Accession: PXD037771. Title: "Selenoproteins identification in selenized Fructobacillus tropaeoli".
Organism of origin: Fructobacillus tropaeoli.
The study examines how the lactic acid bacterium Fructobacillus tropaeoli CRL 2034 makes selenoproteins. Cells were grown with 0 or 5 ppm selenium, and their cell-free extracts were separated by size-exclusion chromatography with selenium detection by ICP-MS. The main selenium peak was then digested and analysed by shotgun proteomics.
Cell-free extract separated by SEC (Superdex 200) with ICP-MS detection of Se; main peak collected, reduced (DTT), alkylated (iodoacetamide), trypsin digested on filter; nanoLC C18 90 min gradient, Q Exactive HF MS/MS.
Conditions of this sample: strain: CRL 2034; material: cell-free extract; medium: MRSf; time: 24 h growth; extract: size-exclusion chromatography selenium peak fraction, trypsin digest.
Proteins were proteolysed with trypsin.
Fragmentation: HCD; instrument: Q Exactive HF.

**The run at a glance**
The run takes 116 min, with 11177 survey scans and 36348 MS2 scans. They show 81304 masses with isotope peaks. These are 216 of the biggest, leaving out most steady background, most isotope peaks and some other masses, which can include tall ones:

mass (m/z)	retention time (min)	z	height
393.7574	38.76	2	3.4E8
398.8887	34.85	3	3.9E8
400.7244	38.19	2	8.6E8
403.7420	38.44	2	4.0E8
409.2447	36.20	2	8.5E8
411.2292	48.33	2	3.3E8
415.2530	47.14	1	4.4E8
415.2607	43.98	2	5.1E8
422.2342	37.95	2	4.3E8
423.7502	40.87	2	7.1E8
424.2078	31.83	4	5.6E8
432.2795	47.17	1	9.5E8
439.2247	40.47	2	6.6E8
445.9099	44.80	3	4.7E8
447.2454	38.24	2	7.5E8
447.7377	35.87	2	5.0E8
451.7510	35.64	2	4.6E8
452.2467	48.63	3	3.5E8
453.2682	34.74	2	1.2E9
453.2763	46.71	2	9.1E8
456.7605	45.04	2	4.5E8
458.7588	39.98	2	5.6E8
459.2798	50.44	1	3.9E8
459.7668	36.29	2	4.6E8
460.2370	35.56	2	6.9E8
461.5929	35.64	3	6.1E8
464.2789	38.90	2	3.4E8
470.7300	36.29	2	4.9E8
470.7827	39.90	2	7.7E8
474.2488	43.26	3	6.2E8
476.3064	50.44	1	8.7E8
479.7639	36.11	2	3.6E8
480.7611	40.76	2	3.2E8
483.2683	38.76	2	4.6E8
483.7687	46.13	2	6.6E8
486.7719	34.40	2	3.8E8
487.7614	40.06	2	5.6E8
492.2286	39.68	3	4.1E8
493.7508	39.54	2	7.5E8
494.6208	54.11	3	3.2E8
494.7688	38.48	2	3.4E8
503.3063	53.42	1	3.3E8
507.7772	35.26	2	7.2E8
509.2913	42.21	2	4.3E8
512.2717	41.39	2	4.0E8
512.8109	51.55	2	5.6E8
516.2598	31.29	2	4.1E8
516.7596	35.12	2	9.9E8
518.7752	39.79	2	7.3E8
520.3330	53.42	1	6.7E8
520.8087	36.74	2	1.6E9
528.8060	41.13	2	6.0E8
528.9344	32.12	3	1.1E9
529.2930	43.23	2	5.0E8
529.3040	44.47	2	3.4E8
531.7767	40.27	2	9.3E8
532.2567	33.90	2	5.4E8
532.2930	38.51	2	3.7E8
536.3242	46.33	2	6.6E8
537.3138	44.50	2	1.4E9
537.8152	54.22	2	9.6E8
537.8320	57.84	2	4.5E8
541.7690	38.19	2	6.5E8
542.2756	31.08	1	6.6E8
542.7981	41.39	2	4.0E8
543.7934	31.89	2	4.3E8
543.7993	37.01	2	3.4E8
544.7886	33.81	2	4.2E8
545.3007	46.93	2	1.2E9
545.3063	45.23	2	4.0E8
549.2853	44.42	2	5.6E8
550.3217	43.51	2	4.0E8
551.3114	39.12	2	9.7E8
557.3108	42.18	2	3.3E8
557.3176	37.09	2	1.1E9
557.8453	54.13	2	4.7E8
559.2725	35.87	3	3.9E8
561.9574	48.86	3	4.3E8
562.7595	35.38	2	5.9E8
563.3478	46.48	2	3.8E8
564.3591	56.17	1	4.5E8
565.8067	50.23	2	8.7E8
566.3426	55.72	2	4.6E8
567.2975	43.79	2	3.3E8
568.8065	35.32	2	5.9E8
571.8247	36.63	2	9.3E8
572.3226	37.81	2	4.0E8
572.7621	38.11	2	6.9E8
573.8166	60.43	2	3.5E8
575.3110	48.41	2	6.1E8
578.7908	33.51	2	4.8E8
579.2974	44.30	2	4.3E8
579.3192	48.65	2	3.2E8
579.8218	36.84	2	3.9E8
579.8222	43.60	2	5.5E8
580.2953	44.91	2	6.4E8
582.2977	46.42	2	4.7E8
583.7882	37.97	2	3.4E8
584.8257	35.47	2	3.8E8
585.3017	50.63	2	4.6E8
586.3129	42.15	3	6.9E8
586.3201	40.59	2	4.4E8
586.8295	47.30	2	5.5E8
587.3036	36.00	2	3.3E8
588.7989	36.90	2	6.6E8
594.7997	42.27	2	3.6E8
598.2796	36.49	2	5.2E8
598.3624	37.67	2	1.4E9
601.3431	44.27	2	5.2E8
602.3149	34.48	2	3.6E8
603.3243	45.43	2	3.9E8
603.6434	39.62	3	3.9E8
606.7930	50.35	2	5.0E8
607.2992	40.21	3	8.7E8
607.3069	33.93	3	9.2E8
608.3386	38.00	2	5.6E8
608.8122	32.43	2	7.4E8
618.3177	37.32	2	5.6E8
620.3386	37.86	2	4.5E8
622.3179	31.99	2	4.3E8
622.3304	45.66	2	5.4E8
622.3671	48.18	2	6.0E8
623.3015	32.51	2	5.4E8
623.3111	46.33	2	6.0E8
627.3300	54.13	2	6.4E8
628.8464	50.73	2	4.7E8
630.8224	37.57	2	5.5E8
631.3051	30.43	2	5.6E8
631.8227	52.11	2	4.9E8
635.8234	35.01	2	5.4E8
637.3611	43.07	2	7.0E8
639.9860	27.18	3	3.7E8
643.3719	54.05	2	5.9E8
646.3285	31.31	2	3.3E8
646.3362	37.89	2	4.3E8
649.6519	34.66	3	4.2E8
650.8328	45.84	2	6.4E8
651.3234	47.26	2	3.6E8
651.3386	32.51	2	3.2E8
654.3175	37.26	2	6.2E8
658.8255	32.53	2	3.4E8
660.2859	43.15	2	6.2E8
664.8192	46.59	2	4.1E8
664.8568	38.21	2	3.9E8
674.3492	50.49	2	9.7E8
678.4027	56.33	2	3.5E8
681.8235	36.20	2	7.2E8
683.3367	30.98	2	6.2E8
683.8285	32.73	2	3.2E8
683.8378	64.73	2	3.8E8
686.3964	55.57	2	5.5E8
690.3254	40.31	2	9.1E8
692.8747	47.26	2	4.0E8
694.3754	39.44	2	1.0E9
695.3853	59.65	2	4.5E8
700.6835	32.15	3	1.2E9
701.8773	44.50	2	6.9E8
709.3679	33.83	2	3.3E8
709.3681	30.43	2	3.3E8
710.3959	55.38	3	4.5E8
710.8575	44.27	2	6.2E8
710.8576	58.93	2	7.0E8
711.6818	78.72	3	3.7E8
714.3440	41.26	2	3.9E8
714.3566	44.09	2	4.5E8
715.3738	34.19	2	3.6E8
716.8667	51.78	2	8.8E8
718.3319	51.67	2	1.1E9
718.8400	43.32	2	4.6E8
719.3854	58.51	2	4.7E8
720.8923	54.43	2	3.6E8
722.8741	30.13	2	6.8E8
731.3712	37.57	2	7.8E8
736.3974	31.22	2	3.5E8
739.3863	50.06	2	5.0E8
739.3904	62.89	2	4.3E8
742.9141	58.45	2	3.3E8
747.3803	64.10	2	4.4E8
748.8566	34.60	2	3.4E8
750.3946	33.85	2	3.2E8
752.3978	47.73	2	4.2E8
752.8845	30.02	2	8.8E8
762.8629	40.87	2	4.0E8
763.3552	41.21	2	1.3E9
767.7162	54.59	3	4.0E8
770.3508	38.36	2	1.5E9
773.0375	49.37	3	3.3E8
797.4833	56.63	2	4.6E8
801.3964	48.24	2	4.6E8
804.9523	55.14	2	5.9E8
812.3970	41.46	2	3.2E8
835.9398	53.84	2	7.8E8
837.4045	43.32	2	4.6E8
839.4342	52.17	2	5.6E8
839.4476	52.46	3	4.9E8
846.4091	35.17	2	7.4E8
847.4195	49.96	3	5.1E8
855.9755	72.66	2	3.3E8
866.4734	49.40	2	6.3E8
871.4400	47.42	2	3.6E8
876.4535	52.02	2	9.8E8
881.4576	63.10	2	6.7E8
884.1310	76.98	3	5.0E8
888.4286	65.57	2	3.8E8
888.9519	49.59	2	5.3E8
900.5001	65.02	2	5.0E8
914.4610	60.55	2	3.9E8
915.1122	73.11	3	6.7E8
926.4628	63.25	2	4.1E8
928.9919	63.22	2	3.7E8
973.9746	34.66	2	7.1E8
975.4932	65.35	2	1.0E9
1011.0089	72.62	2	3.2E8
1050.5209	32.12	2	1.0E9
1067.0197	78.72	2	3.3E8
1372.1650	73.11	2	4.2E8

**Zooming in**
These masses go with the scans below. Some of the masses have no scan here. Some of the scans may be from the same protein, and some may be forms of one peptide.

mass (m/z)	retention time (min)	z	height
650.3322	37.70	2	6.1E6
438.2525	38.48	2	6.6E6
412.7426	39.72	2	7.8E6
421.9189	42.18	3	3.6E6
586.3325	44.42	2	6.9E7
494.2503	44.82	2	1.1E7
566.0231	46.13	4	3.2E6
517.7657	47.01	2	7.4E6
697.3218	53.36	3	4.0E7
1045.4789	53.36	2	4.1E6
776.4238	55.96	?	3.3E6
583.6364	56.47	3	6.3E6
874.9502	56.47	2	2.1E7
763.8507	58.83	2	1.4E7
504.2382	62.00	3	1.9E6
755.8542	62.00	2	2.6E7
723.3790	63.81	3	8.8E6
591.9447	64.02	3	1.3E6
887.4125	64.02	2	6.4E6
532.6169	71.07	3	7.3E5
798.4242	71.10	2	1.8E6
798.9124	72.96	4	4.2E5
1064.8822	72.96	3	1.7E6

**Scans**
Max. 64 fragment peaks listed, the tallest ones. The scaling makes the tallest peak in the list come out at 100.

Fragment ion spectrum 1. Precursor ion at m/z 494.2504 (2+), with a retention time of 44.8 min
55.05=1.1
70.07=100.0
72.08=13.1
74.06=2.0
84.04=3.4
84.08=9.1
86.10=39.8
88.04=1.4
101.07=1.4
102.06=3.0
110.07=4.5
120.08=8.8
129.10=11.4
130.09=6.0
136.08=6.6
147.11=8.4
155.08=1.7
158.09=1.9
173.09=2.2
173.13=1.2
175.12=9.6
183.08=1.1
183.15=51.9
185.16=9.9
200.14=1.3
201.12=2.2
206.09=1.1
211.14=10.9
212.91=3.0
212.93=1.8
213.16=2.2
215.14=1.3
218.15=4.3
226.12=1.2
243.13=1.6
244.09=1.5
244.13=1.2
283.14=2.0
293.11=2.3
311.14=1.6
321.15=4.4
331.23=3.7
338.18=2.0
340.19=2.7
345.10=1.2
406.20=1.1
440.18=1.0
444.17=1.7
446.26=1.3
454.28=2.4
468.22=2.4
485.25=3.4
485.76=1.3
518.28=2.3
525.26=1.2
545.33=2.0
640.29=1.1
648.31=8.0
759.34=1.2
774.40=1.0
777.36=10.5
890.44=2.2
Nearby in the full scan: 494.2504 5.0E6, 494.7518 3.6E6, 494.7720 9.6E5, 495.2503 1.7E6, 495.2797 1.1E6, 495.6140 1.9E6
Explained peaks: y1 +R at 175.12, y2 +Y at 338.18, y3 +F at 485.25, y4 +Y at 648.31, y5 +E at 777.36, y6 +I at 890.44, b2 +PI at 211.14, b3 +E at 340.19, y1-NH3 at 158.09, y2-NH3 at 321.15, y3-NH3 at 468.22, y5-H2O at 759.34, a2 at 183.15, int. IE-CO at 215.14, int. IE at 243.13, int. YF-CO at 283.14, int. EY at 293.11, int. YF at 311.14, int. IEY at 406.20, int. EYF at 440.18, Imm-P at 70.07, Imm-E-H2O at 84.04, Imm-L/I at 86.10, Imm-E at 102.06, Imm-F at 120.08, Imm-Y at 136.08
Match: PIEYFYR - 0.99

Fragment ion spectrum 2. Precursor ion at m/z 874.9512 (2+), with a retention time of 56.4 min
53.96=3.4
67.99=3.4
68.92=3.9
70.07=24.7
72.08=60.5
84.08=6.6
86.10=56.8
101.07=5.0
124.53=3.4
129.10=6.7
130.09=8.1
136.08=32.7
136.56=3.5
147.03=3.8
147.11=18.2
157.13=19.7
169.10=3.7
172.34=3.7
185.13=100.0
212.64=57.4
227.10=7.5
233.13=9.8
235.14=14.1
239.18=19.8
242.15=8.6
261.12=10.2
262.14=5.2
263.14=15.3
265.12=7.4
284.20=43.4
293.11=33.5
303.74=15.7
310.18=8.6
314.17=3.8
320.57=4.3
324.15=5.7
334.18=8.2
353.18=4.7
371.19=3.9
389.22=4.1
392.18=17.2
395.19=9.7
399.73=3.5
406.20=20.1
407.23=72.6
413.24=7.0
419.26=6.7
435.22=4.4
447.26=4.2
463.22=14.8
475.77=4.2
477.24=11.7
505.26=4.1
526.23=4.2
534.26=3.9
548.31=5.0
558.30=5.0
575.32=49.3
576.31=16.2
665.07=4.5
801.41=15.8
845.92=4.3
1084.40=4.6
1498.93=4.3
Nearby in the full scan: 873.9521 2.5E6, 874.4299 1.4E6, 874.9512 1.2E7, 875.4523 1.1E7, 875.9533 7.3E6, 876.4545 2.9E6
Explained peaks: y1 +K at 147.11, y2 +Y at 310.18, y3 +P at 407.23, y5 +PA at 575.32, y7 +PE at 801.41, b2 +IA at 185.13, b3 +V at 284.20, b4 +Y at 447.26, b5 +E at 576.31, y1-H2O at 129.10, y1-NH3 at 130.09, y3-H2O at 389.22, b5-H2O at 558.30, a2 at 157.13, a5 at 548.31, int. PA at 169.10, int. PE at 227.10, int. PY-CO at 233.13, int. VY-CO at 235.14, int. LQ at 242.15, int. PY at 261.12, int. VY at 263.14, int. YE-CO at 265.12, int. YE at 293.11, int. AVY at 334.18, int. ELQ at 371.19, int. VYE at 392.18, int. PEPA at 395.19, int. YEL at 406.20, int. AVYE at 463.22, int. VYEL at 505.26, Imm-P at 70.07, Imm-V at 72.08, Imm-K-NH3 at 84.08, Imm-L/I at 86.10, Imm-Q at 101.07, Imm-Y at 136.08
Match: IAVYELQMPEPAPYK - 0.99

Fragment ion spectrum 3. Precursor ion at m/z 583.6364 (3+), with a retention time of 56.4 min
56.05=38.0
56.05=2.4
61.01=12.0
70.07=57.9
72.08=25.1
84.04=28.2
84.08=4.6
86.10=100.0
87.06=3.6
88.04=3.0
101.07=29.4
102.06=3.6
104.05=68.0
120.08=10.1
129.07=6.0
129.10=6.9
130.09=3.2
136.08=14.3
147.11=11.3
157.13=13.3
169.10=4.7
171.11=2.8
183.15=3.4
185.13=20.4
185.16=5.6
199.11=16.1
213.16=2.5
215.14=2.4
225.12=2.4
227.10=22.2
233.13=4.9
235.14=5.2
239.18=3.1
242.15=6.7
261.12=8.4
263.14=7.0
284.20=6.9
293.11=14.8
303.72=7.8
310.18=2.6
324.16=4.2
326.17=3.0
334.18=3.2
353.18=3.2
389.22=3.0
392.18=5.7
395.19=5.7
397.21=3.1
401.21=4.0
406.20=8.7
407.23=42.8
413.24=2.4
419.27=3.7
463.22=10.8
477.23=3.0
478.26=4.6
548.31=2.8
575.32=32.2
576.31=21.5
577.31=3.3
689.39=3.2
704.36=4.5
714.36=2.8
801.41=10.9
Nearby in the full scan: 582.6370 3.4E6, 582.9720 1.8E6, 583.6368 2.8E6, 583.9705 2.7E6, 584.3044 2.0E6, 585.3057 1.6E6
The same neutral mass as scan 2, at another charge and at about the same time. Shared peaks include that scan's b2, b3, y1, y2, y3, y5 and y7.
Explained peaks: y1 +K at 147.11, y2 +Y at 310.18, y3 +P at 407.23, y4 +A at 478.26, y5 +P at 575.32, y6 +E at 704.36, y7 +P at 801.41, y7++ at 401.21, b2 +IA at 185.13, b3 +V at 284.20, b6 +YEL at 689.39, y1-H2O at 129.10, y1-NH3 at 130.09, y3-H2O at 389.22, a2 at 157.13, int. PA at 169.10, int. AV at 171.11, int. PE-CO at 199.11, int. PE at 227.10, int. PY-CO at 233.13, int. VY-CO at 235.14, int. LQ at 242.15, int. PY at 261.12, int. VY at 263.14, int. YE at 293.11, int. PEP at 324.16, int. AVY at 334.18, int. VYE at 392.18, int. PEPA at 395.19, int. YEL at 406.20, int. AVYE at 463.22, Imm-P at 70.07, Imm-V at 72.08, Imm-E-H2O at 84.04, Imm-K-NH3 at 84.08, Imm-L/I at 86.10, Imm-Q at 101.07, Imm-E at 102.06, Imm-M at 104.05, Imm-Y at 136.08
Match: IAVYELQMPEPAPYK - 0.99

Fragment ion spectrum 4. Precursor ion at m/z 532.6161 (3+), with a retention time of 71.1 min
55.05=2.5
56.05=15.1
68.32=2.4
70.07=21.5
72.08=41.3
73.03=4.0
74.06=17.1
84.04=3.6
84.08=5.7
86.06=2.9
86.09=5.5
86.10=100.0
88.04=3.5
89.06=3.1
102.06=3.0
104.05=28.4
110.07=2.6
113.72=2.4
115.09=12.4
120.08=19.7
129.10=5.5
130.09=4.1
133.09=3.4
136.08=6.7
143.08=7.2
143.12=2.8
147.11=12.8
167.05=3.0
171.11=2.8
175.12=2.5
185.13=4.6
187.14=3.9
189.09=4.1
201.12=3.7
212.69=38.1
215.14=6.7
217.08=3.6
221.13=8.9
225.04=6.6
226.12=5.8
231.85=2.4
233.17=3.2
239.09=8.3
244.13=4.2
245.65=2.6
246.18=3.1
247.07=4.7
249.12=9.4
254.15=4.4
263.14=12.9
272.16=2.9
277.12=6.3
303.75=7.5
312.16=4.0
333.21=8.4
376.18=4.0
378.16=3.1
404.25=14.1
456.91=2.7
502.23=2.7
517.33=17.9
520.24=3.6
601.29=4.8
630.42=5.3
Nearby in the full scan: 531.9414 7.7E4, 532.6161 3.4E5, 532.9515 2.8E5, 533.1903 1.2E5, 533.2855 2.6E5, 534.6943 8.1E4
Explained peaks: y1 +K at 147.11, y1++ at 74.06, y2 +V at 246.18, y3 +S at 333.21, y4 +A at 404.25, y5 +L at 517.33, y6 +I at 630.42, b2 +AA at 143.08, b3 +T at 244.13, b5 +FE at 520.24, y1-H2O at 129.10, y1-NH3 at 130.09, b3-H2O at 226.12, b5-H2O at 502.23, b6-H2O at 601.29, a2 at 115.09, int. LA at 185.13, int. TI-CO at 187.14, int. DT-CO at 189.09, int. TI at 215.14, int. DT at 217.08, int. TF-CO at 221.13, int. MD at 247.07, int. TF at 249.12, int. LAS-H2O at 254.15, int. LAS at 272.16, int. FE at 277.12, int. FEV at 376.18, int. TFE at 378.16, Imm-V at 72.08, Imm-E-H2O at 84.04, Imm-K-NH3 at 84.08, Imm-L/I at 86.10, Imm-D at 88.04, Imm-E at 102.06, Imm-M at 104.05, Imm-F at 120.08
Match: AATFEVMDTILASVK - 0.99

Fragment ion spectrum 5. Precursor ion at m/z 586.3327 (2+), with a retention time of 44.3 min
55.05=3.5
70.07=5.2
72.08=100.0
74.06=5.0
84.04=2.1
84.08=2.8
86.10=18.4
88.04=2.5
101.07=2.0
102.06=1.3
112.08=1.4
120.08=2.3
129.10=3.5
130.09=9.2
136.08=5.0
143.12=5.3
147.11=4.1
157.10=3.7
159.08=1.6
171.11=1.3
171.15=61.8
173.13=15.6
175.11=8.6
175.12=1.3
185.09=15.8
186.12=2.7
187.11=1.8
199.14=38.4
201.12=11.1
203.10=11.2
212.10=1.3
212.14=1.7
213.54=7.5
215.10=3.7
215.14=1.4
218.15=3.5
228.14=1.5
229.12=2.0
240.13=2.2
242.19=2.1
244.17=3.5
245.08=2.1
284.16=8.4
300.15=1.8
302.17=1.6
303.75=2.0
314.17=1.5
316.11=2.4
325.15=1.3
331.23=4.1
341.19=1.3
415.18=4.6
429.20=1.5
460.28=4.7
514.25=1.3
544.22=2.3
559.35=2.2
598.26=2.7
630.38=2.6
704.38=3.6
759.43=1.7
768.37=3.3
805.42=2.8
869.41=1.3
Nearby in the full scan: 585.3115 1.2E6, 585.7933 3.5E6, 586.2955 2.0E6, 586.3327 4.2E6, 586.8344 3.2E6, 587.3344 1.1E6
Explained peaks: y1 +K at 147.11, y2 +A at 218.15, y3 +L at 331.23, y4 +E at 460.28, y5 +V at 559.35, y6 +A at 630.38, y7 +E at 759.43, b2 +VV at 199.14, y1-H2O at 129.10, y1-NH3 at 130.09, y2-NH3 at 201.12, a2 at 171.15, int. AV-CO at 143.12, int. AV at 171.11, int. VD-CO at 187.11, int. VD at 215.10, int. VE at 229.12, int. DE at 245.08, int. EAV at 300.15, int. VVD at 314.17, int. DEA at 316.11, int. VDEA at 415.18, int. EAVE at 429.20, Imm-V at 72.08, Imm-E-H2O at 84.04, Imm-K-NH3 at 84.08, Imm-L/I at 86.10, Imm-D at 88.04, Imm-E at 102.06
Match: VVVDEAVELAK - 0.99

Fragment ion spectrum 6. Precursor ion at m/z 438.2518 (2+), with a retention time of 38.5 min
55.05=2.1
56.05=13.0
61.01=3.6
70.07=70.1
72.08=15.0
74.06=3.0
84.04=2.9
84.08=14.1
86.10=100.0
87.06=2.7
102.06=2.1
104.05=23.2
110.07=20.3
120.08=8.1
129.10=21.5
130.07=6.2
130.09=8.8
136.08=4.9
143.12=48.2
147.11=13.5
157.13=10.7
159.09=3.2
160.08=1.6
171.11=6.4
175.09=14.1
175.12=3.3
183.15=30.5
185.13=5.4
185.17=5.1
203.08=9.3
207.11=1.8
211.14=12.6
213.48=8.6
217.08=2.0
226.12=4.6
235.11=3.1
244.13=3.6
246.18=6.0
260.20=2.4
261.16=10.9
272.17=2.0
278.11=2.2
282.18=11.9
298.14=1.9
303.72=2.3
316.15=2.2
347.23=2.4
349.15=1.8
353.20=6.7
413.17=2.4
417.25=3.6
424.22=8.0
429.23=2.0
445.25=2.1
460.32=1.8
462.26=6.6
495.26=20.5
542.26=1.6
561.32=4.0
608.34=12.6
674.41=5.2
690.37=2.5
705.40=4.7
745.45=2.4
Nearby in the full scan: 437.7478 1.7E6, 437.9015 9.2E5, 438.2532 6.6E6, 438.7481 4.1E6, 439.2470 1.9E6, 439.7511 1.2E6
Explained peaks: y1 +K at 147.11, y2 +N at 261.16, y3 +Y at 424.22, y4 +A at 495.26, y5 +L at 608.34, y6 +P at 705.40, y6++ at 353.20, b2 +GL at 171.11, y1-H2O at 129.10, y1-NH3 at 130.09, y2-NH3 at 244.13, a2 at 143.12, int. LA-CO at 157.13, int. LP-CO at 183.15, int. LA at 185.13, int. AY-CO at 207.11, int. LP at 211.14, int. AY at 235.11, int. YN at 278.11, int. PLA at 282.18, int. AYN at 349.15, int. PLAY at 445.25, Imm-P at 70.07, Imm-K-NH3 at 84.08, Imm-L/I at 86.10, Imm-N at 87.06, Imm-Y at 136.08
Match: GLPLAYNK - 0.99

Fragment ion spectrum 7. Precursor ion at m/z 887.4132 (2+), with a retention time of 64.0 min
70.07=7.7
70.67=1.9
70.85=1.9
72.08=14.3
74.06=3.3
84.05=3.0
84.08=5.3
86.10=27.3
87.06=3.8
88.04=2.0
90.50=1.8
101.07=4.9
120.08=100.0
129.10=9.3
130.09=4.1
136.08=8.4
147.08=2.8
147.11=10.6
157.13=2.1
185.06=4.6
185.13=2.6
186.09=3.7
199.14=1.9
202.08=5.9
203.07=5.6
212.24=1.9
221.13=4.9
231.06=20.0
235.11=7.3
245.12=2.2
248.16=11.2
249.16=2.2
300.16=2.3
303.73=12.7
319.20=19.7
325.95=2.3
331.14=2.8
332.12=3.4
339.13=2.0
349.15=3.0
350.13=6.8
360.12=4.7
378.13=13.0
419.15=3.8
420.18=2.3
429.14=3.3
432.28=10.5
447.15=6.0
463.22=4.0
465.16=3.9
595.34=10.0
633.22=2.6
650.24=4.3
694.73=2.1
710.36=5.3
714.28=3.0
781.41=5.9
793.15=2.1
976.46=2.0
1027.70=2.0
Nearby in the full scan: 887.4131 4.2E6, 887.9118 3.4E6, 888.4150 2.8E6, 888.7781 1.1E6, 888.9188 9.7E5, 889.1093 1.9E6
Explained peaks: y1 +K at 147.11, y2 +T at 248.16, y3 +A at 319.20, y4 +L at 432.28, y5 +Y at 595.34, y6 +D at 710.36, y7 +A at 781.41, b2 +DD at 231.06, b3 +F at 378.13, b4 +S at 465.16, b6 +NA at 650.24, y1-H2O at 129.10, y1-NH3 at 130.09, b3-H2O at 360.12, b4-H2O at 447.15, a1 at 88.04, a2 at 203.07, a3 at 350.13, int. LA-CO at 157.13, int. LA at 185.13, int. NA at 186.09, int. SN at 202.08, int. FS at 235.11, int. LAD at 300.16, int. FSN-H2O at 331.14, int. FSN at 349.15, int. LADY at 463.22, Imm-T at 74.06, Imm-E-H2O at 84.05, Imm-K-NH3 at 84.08, Imm-L/I at 86.10, Imm-N at 87.06, Imm-F at 120.08, Imm-Y at 136.08
Match: DDFSNATELADYLATK - 0.99

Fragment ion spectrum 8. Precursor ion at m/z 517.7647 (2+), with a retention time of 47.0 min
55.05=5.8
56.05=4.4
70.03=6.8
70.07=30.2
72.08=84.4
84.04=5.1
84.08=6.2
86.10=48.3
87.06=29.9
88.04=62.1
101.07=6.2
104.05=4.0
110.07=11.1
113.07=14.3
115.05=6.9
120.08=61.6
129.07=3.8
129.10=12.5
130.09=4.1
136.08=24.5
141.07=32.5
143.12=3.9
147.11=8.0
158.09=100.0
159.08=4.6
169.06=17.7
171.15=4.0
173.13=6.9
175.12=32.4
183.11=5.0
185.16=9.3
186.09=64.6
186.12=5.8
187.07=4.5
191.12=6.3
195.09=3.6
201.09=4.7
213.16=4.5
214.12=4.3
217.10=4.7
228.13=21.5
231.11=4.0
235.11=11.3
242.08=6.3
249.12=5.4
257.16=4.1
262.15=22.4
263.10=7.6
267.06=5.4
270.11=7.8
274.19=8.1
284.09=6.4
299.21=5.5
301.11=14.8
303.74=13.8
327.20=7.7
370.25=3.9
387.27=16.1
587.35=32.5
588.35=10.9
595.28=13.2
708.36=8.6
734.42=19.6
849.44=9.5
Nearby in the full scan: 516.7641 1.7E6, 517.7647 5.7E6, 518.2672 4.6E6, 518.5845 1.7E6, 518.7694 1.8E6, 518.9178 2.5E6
Explained peaks: y1 +R at 175.12, y2 +V at 274.19, y3 +L at 387.27, y5 +AE at 587.35, y6 +F at 734.42, y7 +D at 849.44, b2 +NA at 186.09, b3 +D at 301.11, y2-NH3 at 257.16, y3-NH3 at 370.25, b2-NH3 at 169.06, b3-NH3 at 284.09, a1 at 87.06, a2 at 158.09, int. AD-CO at 159.08, int. LV-CO at 185.16, int. AD at 187.07, int. AE at 201.09, int. LV at 213.16, int. DF-CO at 235.11, int. DF at 263.10, Imm-V at 72.08, Imm-E-H2O at 84.04, Imm-L/I at 86.10, Imm-D at 88.04, Imm-F at 120.08
Match: NADFAELVR - 0.99

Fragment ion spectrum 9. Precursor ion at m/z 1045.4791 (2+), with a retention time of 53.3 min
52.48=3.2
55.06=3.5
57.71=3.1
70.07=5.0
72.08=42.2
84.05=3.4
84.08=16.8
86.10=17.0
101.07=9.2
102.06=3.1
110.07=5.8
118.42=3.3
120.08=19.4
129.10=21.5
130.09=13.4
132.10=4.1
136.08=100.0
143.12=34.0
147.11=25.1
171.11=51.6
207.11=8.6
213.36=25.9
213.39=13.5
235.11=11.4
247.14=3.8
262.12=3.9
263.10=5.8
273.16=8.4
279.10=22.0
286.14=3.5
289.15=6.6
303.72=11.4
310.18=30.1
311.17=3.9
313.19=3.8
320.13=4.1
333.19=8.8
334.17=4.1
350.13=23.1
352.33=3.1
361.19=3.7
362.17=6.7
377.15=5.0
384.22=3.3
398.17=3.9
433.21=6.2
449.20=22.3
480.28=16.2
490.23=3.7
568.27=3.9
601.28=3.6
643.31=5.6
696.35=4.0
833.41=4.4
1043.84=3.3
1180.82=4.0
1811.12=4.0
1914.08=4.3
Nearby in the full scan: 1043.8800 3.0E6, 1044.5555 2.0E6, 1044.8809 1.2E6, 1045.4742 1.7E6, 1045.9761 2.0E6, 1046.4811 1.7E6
Explained peaks: y1 +K at 147.11, y2 +Y at 310.18, y4 +GL at 480.28, y6 +TD at 696.35, y7 +H at 833.41, b2 +VA at 171.11, b3 +Y at 334.17, b4 +D at 449.20, y1-H2O at 129.10, y1-NH3 at 130.09, a2 at 143.12, int. AY-CO at 207.11, int. AY at 235.11, int. FGG at 262.12, int. DF at 263.10, int. YD at 279.10, int. VGE at 286.14, int. DFG at 320.13, int. AYD at 350.13, int. FGGV at 361.19, int. DFGG at 377.15, int. VGEF at 433.21, Imm-V at 72.08, Imm-E-H2O at 84.05, Imm-K-NH3 at 84.08, Imm-L/I at 86.10, Imm-E at 102.06, Imm-H at 110.07, Imm-F at 120.08, Imm-Y at 136.08
Match: VAYDFGGVGEFDHTDGLYK - 0.90

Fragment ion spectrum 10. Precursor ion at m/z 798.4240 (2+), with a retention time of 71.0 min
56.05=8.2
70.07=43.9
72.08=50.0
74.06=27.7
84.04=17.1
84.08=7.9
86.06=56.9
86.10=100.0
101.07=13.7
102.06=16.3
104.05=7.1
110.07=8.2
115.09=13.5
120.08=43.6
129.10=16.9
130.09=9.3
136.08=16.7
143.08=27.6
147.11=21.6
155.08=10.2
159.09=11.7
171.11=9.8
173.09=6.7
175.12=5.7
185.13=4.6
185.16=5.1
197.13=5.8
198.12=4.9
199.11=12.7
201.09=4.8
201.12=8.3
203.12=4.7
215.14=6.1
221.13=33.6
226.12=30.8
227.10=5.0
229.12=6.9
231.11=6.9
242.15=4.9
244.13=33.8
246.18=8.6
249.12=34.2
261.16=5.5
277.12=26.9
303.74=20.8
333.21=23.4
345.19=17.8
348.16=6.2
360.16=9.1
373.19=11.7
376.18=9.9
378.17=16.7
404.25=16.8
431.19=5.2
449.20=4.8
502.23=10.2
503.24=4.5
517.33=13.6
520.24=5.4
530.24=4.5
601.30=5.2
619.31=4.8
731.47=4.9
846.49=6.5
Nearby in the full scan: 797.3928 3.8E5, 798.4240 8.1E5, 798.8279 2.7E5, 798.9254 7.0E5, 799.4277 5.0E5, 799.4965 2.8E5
The same neutral mass as scan 4, at another charge and at about the same time. The peaks in common include scan 4's b2, b3, b5, y1, y2, y3, y4 and y5.
Explained peaks: y1 +K at 147.11, y2 +V at 246.18, y3 +S at 333.21, y4 +A at 404.25, y5 +L at 517.33, y7 +TI at 731.47, y8 +D at 846.49, b2 +AA at 143.08, b3 +T at 244.13, b5 +FE at 520.24, b6 +V at 619.31, y1-H2O at 129.10, y1-NH3 at 130.09, b3-H2O at 226.12, b4-H2O at 373.19, b5-H2O at 502.23, b6-H2O at 601.30, a2 at 115.09, int. AT-H2O at 155.08, int. AT at 173.09, int. LA at 185.13, int. TI-H2O at 197.13, int. EV-CO at 201.12, int. TI at 215.14, int. TF-CO at 221.13, int. EV at 229.12, int. VM at 231.11, int. TF at 249.12, int. FE at 277.12, int. EVM at 360.16, int. FEV at 376.18, int. TFE at 378.17, int. ATFE at 449.20, Imm-V at 72.08, Imm-T at 74.06, Imm-E-H2O at 84.04, Imm-K-NH3 at 84.08, Imm-L/I at 86.10, Imm-E at 102.06, Imm-M at 104.05, Imm-F at 120.08
Match: AATFEVMDTILASVK - 0.99

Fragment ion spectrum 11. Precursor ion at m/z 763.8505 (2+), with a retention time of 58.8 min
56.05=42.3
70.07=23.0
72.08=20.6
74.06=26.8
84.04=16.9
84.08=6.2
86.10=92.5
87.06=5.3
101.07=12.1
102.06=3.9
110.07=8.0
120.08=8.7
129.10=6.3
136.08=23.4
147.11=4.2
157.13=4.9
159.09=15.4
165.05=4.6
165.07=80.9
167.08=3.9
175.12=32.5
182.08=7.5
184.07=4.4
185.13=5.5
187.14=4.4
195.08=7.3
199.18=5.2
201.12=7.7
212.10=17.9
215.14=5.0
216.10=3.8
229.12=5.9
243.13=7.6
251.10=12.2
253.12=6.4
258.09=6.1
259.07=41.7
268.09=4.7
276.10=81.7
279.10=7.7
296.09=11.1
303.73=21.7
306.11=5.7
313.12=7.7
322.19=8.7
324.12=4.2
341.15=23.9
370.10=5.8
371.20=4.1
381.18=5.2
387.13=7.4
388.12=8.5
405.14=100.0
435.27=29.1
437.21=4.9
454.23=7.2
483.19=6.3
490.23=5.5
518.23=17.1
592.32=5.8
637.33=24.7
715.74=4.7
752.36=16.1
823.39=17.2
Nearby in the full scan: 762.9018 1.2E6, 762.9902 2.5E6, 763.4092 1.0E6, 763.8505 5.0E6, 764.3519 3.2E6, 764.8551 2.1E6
Explained peaks: y1 +R at 175.12, y2 +F at 322.19, y3 +L at 435.27, y5 +SD at 637.33, y6 +D at 752.36, y7 +A at 823.39, b2 +M[Oxidation]Q at 276.10, b3 +E at 405.14, b4 +L at 518.23, b2-CH4SO at 212.10, b2-H2O at 258.09, b2-NH3 at 259.07, b3-CH4SO at 341.15, b3-H2O at 387.13, b3-NH3 at 388.12, b4-CH4SO at 454.23, a4 at 490.23, int. DL-CO at 201.12, int. EL-CO at 215.14, int. DL at 229.12, int. EL at 243.13, Imm-E-H2O at 84.04, Imm-L/I at 86.10, Imm-Q at 101.07, Imm-E at 102.06, Imm-F at 120.08, Imm-W at 159.09
Match: M[Oxidation]QELWADSDLFR - 0.99

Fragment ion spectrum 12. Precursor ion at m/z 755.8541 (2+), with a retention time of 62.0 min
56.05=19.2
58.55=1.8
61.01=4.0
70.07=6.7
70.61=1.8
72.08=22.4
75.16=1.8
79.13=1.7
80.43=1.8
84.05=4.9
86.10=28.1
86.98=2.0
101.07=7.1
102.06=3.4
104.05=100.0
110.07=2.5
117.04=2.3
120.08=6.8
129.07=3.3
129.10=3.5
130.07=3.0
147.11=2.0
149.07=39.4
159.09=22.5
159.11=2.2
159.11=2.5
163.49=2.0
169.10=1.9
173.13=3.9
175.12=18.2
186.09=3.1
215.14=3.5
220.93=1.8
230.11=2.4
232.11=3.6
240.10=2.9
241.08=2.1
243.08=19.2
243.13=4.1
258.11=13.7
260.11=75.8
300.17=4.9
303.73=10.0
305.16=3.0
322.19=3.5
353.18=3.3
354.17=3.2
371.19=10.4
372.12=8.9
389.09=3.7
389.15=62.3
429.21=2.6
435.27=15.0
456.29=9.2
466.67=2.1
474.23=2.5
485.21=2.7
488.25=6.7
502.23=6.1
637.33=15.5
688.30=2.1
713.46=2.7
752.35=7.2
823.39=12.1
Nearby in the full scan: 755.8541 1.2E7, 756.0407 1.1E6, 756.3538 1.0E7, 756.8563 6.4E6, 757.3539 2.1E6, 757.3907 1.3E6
Against scan 11, the neutral mass is about 15.99 Da lighter. Recurring here: that scan's y1, y2, y3, y5, y6 and y7. Moved by the same mass: that scan's b2 to 260.11, b3 to 389.15, b4 to 502.23.
Explained peaks: y1 +R at 175.12, y2 +F at 322.19, y3 +L at 435.27, y5 +SD at 637.33, y6 +D at 752.35, y7 +A at 823.39, b2 +MQ at 260.11, b3 +E at 389.15, b4 +L at 502.23, y2-NH3 at 305.16, b2-NH3 at 243.08, b3-NH3 at 372.12, a2 at 232.11, a4 at 474.23, int. EL-CO at 215.14, int. QE-CO at 230.11, int. QE-H2O at 240.10, int. EL at 243.13, int. QE at 258.11, int. LW at 300.17, int. QEL-H2O at 353.18, int. QEL at 371.19, int. ELW at 429.21, Imm-E-H2O at 84.05, Imm-L/I at 86.10, Imm-Q at 101.07, Imm-E at 102.06, Imm-M at 104.05, Imm-F at 120.08, Imm-W at 159.09
Match: MQELWADSDLFR - 0.99

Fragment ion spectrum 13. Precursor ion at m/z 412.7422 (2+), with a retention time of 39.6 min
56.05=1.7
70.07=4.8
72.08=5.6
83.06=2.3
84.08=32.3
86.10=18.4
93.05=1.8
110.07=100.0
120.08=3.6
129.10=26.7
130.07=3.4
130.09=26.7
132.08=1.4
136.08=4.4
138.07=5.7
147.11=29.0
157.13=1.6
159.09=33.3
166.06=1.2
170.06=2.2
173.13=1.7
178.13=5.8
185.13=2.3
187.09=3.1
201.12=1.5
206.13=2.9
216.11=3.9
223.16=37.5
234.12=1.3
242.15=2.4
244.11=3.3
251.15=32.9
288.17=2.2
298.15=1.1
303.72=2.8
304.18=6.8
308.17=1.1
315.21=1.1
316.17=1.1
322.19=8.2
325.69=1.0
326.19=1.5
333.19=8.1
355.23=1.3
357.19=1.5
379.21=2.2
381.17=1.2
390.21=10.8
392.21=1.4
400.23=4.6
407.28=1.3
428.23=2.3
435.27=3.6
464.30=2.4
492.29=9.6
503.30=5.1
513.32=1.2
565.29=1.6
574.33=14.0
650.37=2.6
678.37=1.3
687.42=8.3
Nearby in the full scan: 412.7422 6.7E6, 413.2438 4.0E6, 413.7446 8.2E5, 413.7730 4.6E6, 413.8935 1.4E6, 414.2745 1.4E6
Explained peaks: y1 +K at 147.11, y2 +W at 333.19, y3 +G at 390.21, y4 +L at 503.30, y5 +A at 574.33, y6 +L at 687.42, b2 +HL at 251.15, b3 +A at 322.19, b4 +L at 435.27, b5 +G at 492.29, b6 +W at 678.37, y1-H2O at 129.10, y1-NH3 at 130.09, y2-NH3 at 316.17, b3-H2O at 304.18, a2 at 223.16, a4 at 407.28, a5 at 464.30, a6 at 650.37, int. LA-CO at 157.13, int. LA at 185.13, int. GW-CO at 216.11, int. ALG at 242.15, int. GW at 244.11, int. LALG at 355.23, int. LGW at 357.19, int. ALGW at 428.23, Imm-K-NH3 at 84.08, Imm-L/I at 86.10, Imm-H at 110.07, Imm-W at 159.09
Match: HLALGWK - 0.99

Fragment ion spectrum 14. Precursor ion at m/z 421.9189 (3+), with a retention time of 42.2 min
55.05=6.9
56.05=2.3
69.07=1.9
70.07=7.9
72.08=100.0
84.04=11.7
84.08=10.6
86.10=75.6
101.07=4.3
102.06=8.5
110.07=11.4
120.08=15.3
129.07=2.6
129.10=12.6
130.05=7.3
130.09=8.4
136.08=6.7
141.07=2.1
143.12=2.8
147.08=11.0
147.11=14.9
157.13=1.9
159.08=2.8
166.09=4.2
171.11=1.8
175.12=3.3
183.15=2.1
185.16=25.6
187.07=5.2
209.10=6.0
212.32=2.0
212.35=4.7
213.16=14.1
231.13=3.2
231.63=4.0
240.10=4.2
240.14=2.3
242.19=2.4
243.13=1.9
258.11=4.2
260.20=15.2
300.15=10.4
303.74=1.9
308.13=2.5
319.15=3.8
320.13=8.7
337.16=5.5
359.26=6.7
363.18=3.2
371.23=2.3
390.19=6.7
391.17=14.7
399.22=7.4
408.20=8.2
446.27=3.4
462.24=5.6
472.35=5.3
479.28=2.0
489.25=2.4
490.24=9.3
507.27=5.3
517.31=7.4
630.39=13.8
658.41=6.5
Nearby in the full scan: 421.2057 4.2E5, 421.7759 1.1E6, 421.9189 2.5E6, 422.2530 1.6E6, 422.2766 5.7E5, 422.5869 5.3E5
Explained peaks: y1 +K at 147.11, y2 +L at 260.20, y3 +V at 359.26, y4 +L at 472.35, y6 +GE at 658.41, b3 +QAH at 337.16, b4 +A at 408.20, b5 +V at 507.27, y1-H2O at 129.10, y1-NH3 at 130.09, y2-H2O at 242.19, b3-H2O at 319.15, b3-NH3 at 320.13, b4-H2O at 390.19, b4-NH3 at 391.17, b5-H2O at 489.25, b5-NH3 at 490.24, a1 at 101.07, int. AV-CO at 143.12, int. GE-CO at 159.08, int. AV at 171.11, int. LV-CO at 185.16, int. GE at 187.07, int. AH at 209.10, int. LV at 213.16, int. EL at 243.13, int. GEL at 300.15, int. VGEL at 399.22, Imm-V at 72.08, Imm-E-H2O at 84.04, Imm-K-NH3 at 84.08, Imm-L/I at 86.10, Imm-E at 102.06, Imm-H at 110.07
Match: QAHAVVGELVLK - 0.99

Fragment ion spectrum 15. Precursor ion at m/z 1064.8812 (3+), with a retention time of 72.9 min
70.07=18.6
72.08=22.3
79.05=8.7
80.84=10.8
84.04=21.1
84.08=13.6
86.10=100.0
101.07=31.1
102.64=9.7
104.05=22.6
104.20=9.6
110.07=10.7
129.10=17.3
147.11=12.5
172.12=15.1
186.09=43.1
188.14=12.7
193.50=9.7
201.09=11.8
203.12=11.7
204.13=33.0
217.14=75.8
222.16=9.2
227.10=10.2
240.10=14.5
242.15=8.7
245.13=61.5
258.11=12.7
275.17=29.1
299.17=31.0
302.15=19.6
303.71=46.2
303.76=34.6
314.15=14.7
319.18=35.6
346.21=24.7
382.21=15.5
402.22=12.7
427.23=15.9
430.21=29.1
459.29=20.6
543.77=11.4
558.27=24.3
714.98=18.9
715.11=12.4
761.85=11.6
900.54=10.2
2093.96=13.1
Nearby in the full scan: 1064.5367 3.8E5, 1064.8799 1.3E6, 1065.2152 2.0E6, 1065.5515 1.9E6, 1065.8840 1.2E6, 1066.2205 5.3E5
Explained peaks: y1 +K at 147.11, y2 +G at 204.13, y3 +A at 275.17, y4 +A at 346.21, y5 +L at 459.29, b2 +ML at 245.13, b3 +G at 302.15, b4 +Q at 430.21, b5 +Q at 558.27, y1-H2O at 129.10, a2 at 217.14, a4 at 402.22, int. GQ at 186.09, int. EA at 201.09, int. EQ at 258.11, int. LGQ at 299.17, int. GQQ at 314.15, int. LGQQ at 427.23, Imm-V at 72.08, Imm-E-H2O at 84.04, Imm-K-NH3 at 84.08, Imm-L/I at 86.10, Imm-Q at 101.07, Imm-M at 104.05, Imm-H at 110.07
Match: MLGQQGIISVEEAEQISAGLHDIQADLAAGK - 0.90

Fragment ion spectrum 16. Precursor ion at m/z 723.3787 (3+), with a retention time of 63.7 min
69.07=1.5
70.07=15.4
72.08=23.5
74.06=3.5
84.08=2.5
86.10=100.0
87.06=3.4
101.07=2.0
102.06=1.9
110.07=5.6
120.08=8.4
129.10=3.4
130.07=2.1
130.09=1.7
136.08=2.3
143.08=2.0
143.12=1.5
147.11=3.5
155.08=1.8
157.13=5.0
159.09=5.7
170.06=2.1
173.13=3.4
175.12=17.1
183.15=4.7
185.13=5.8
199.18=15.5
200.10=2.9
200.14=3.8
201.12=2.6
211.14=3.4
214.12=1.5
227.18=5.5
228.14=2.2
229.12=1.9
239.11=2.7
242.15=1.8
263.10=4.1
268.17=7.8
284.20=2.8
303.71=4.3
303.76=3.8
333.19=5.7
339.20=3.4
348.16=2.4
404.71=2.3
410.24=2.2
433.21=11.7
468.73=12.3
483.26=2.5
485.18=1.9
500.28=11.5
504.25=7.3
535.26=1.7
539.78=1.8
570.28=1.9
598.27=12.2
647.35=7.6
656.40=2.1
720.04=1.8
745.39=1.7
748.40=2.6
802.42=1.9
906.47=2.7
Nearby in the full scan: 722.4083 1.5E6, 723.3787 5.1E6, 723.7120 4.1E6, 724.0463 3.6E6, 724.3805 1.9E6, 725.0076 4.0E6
Explained peaks: y1 +R at 175.12, y4 +PID at 500.28, y5 +F at 647.35, y6 +T at 748.40, y8 +GT at 906.47, b2 +HT at 239.11, b4 +N[Deamidated]M at 485.18, b5 +L at 598.27, b6++ +P at 348.16, b7++ +L at 404.71, b8++ +G at 433.21, b9++ +A at 468.73, b10++ +A at 504.25, b11++ +A at 539.78, y4-NH3 at 483.26, int. AA at 143.08, int. AL-CO at 157.13, int. LP-CO at 183.15, int. AL at 185.13, int. GAA at 200.10, int. ID-CO at 201.12, int. LP at 211.14, int. AAA at 214.12, int. ID at 229.12, int. LGA at 242.15, int. PLG at 268.17, int. PLGA at 339.20, int. PLGAA at 410.24, Imm-P at 70.07, Imm-T at 74.06, Imm-L/I at 86.10, Imm-H at 110.07, Imm-F at 120.08
Match: HTN[Deamidated]MLPLGAAALAGTTFPIDR - 0.95

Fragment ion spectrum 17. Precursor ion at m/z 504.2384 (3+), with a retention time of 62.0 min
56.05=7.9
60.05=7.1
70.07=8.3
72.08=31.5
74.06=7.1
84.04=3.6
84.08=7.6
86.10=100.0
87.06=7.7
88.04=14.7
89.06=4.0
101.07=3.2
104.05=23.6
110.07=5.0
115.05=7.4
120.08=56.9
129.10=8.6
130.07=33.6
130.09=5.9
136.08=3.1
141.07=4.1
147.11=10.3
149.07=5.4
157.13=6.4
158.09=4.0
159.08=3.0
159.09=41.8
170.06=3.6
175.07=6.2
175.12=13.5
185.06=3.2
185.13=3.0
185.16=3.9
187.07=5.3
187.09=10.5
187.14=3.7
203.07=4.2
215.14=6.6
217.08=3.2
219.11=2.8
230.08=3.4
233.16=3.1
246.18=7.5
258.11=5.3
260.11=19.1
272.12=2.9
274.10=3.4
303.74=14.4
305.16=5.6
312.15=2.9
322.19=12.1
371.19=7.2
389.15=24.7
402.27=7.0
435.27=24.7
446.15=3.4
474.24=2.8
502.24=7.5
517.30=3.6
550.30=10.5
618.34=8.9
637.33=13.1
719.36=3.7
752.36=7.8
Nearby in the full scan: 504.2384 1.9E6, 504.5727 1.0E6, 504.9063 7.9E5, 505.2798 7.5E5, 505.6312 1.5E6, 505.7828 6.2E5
The same neutral mass as scan 12, at another charge and at about the same time. The peaks in common include that scan's b2, b3, b4, y1, y2, y3, y5 and y6.
Explained peaks: y1 +R at 175.12, y2 +F at 322.19, y3 +L at 435.27, y4 +D at 550.30, y5 +S at 637.33, y6 +D at 752.36, b2 +MQ at 260.11, b3 +E at 389.15, b4 +L at 502.24, y1-NH3 at 158.09, y2-NH3 at 305.16, a4 at 474.24, int. AD-CO at 159.08, int. DS-CO at 175.07, int. DS-H2O at 185.06, int. AD at 187.07, int. DS at 203.07, int. QE at 258.11, int. ADS at 274.10, int. QEL at 371.19, Imm-S at 60.05, Imm-E-H2O at 84.04, Imm-L/I at 86.10, Imm-D at 88.04, Imm-Q at 101.07, Imm-M at 104.05, Imm-F at 120.08, Imm-W at 159.09
Match: MQELWADSDLFR - 0.99
Looks chimeric with: GGDDTLFALTDGVVK, charge 3, m/z 503.26; its peaks: b2 at 115.05, y1 at 147.11, b3 at 230.08, y2 at 246.18, y4 at 402.27, b5 at 446.15, y5 at 517.30, y6 at 618.34

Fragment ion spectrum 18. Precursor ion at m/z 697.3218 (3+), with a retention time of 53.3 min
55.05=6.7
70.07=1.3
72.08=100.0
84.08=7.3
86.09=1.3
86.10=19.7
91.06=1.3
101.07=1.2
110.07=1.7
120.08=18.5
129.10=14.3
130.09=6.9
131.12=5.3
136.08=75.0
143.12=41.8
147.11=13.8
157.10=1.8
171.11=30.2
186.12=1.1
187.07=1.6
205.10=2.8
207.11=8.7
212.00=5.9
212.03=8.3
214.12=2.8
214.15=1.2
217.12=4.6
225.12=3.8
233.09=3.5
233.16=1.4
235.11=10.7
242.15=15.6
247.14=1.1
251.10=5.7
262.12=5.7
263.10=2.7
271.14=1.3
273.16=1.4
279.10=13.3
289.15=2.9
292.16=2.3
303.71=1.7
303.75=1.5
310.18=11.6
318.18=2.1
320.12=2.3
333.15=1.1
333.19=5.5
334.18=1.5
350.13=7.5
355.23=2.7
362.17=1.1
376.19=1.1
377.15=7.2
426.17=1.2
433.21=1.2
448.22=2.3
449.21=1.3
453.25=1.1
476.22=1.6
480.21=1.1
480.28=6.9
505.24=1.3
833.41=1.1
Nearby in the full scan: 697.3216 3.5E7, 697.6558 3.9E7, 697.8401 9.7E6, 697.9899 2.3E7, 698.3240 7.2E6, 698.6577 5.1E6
The same neutral mass as scan 9, in a different charge state and at about the same time. The peaks in common include that scan's b2, b3, y1, y2, y4 and y7.
Explained peaks: y1 +K at 147.11, y2 +Y at 310.18, y4 +GL at 480.28, y7 +HTD at 833.41, b2 +VA at 171.11, b3 +Y at 334.18, y1-H2O at 129.10, y1-NH3 at 130.09, y2-H2O at 292.16, y5-H2O++ at 289.15, a2 at 143.12, int. GV at 157.10, int. GE at 187.07, int. FG at 205.10, int. AY-CO at 207.11, int. GGV at 214.12, int. AY at 235.11, int. YD-CO at 251.10, int. FGG at 262.12, int. DF at 263.10, int. GGVG at 271.14, int. YD at 279.10, int. DFG at 320.12, int. AYD at 350.13, int. DFGG at 377.15, int. YDF at 426.17, int. VGEF at 433.21, Imm-V at 72.08, Imm-K-NH3 at 84.08, Imm-L/I at 86.10, Imm-H at 110.07, Imm-F at 120.08, Imm-Y at 136.08
Match: VAYDFGGVGEFDHTDGLYK - 0.90

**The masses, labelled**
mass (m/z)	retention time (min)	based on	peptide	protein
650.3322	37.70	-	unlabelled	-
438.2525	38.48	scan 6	GLPLAYNK	argH
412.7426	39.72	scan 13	HLALGWK	nusB
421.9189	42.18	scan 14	QAHAVVGELVLK	argH
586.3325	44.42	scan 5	VVVDEAVELAK	nusB
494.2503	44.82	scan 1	PIEYFYR	Lipid II:glycine glycyltransferase (Peptidoglycan interpeptide bridge formation enzyme) (FmhB) (A0ABN9YS09)
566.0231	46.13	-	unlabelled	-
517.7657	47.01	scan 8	NADFAELVR	argH
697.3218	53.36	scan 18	VAYDFGGVGEFDHTDGLYK	Lipid II:glycine glycyltransferase (Peptidoglycan interpeptide bridge formation enzyme) (FmhB) (A0ABN9YS09)
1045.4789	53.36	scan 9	VAYDFGGVGEFDHTDGLYK	Lipid II:glycine glycyltransferase (Peptidoglycan interpeptide bridge formation enzyme) (FmhB) (A0ABN9YS09)
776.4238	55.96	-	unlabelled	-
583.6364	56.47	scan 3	IAVYELQMPEPAPYK	nusB
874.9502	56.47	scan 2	IAVYELQMPEPAPYK	nusB
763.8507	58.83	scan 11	M[Oxidation]QELWADSDLFR	Lipid II:glycine glycyltransferase (Peptidoglycan interpeptide bridge formation enzyme) (FmhB) (A0ABN9YS09)
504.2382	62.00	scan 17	MQELWADSDLFR	Lipid II:glycine glycyltransferase (Peptidoglycan interpeptide bridge formation enzyme) (FmhB) (A0ABN9YS09)
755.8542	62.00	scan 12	MQELWADSDLFR	Lipid II:glycine glycyltransferase (Peptidoglycan interpeptide bridge formation enzyme) (FmhB) (A0ABN9YS09)
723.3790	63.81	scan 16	HTN[Deamidated]MLPLGAAALAGTTFPIDR	argH
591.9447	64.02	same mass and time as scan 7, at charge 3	DDFSNATELADYLATK	argH
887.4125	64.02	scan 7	DDFSNATELADYLATK	argH
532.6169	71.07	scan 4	AATFEVMDTILASVK	argH
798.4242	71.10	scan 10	AATFEVMDTILASVK	argH
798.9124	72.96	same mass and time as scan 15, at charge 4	MLGQQGIISVEEAEQISAGLHDIQADLAAGK	argH
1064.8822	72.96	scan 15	MLGQQGIISVEEAEQISAGLHDIQADLAAGK	argH

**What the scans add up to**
- Scans 1, 9, 11, 12, 17 and 18: 3 peptides of Lipid II:glycine glycyltransferase (Peptidoglycan interpeptide bridge formation enzyme) (FmhB) (R53137_KAKDMLNK_00751, A0ABN9YS09). These scans cover residues 218-236 and 293-311 of its 346 residues.
- Scans 2, 3, 5 and 13: 3 peptides of Transcription antitermination protein NusB (nusB, A0A3F3H2E3). These scans cover residues 68-74 and 88-113 of its 137 residues.
- Scans 4, 6, 7, 8, 10, 14, 15 and 16: 7 peptides of Argininosuccinate lyase (argH, A0ABM9N135). These scans cover residues 45-75, 190-210, 286-294, 313-320, 327-341, 363-378 and 384-395 of its 460 residues.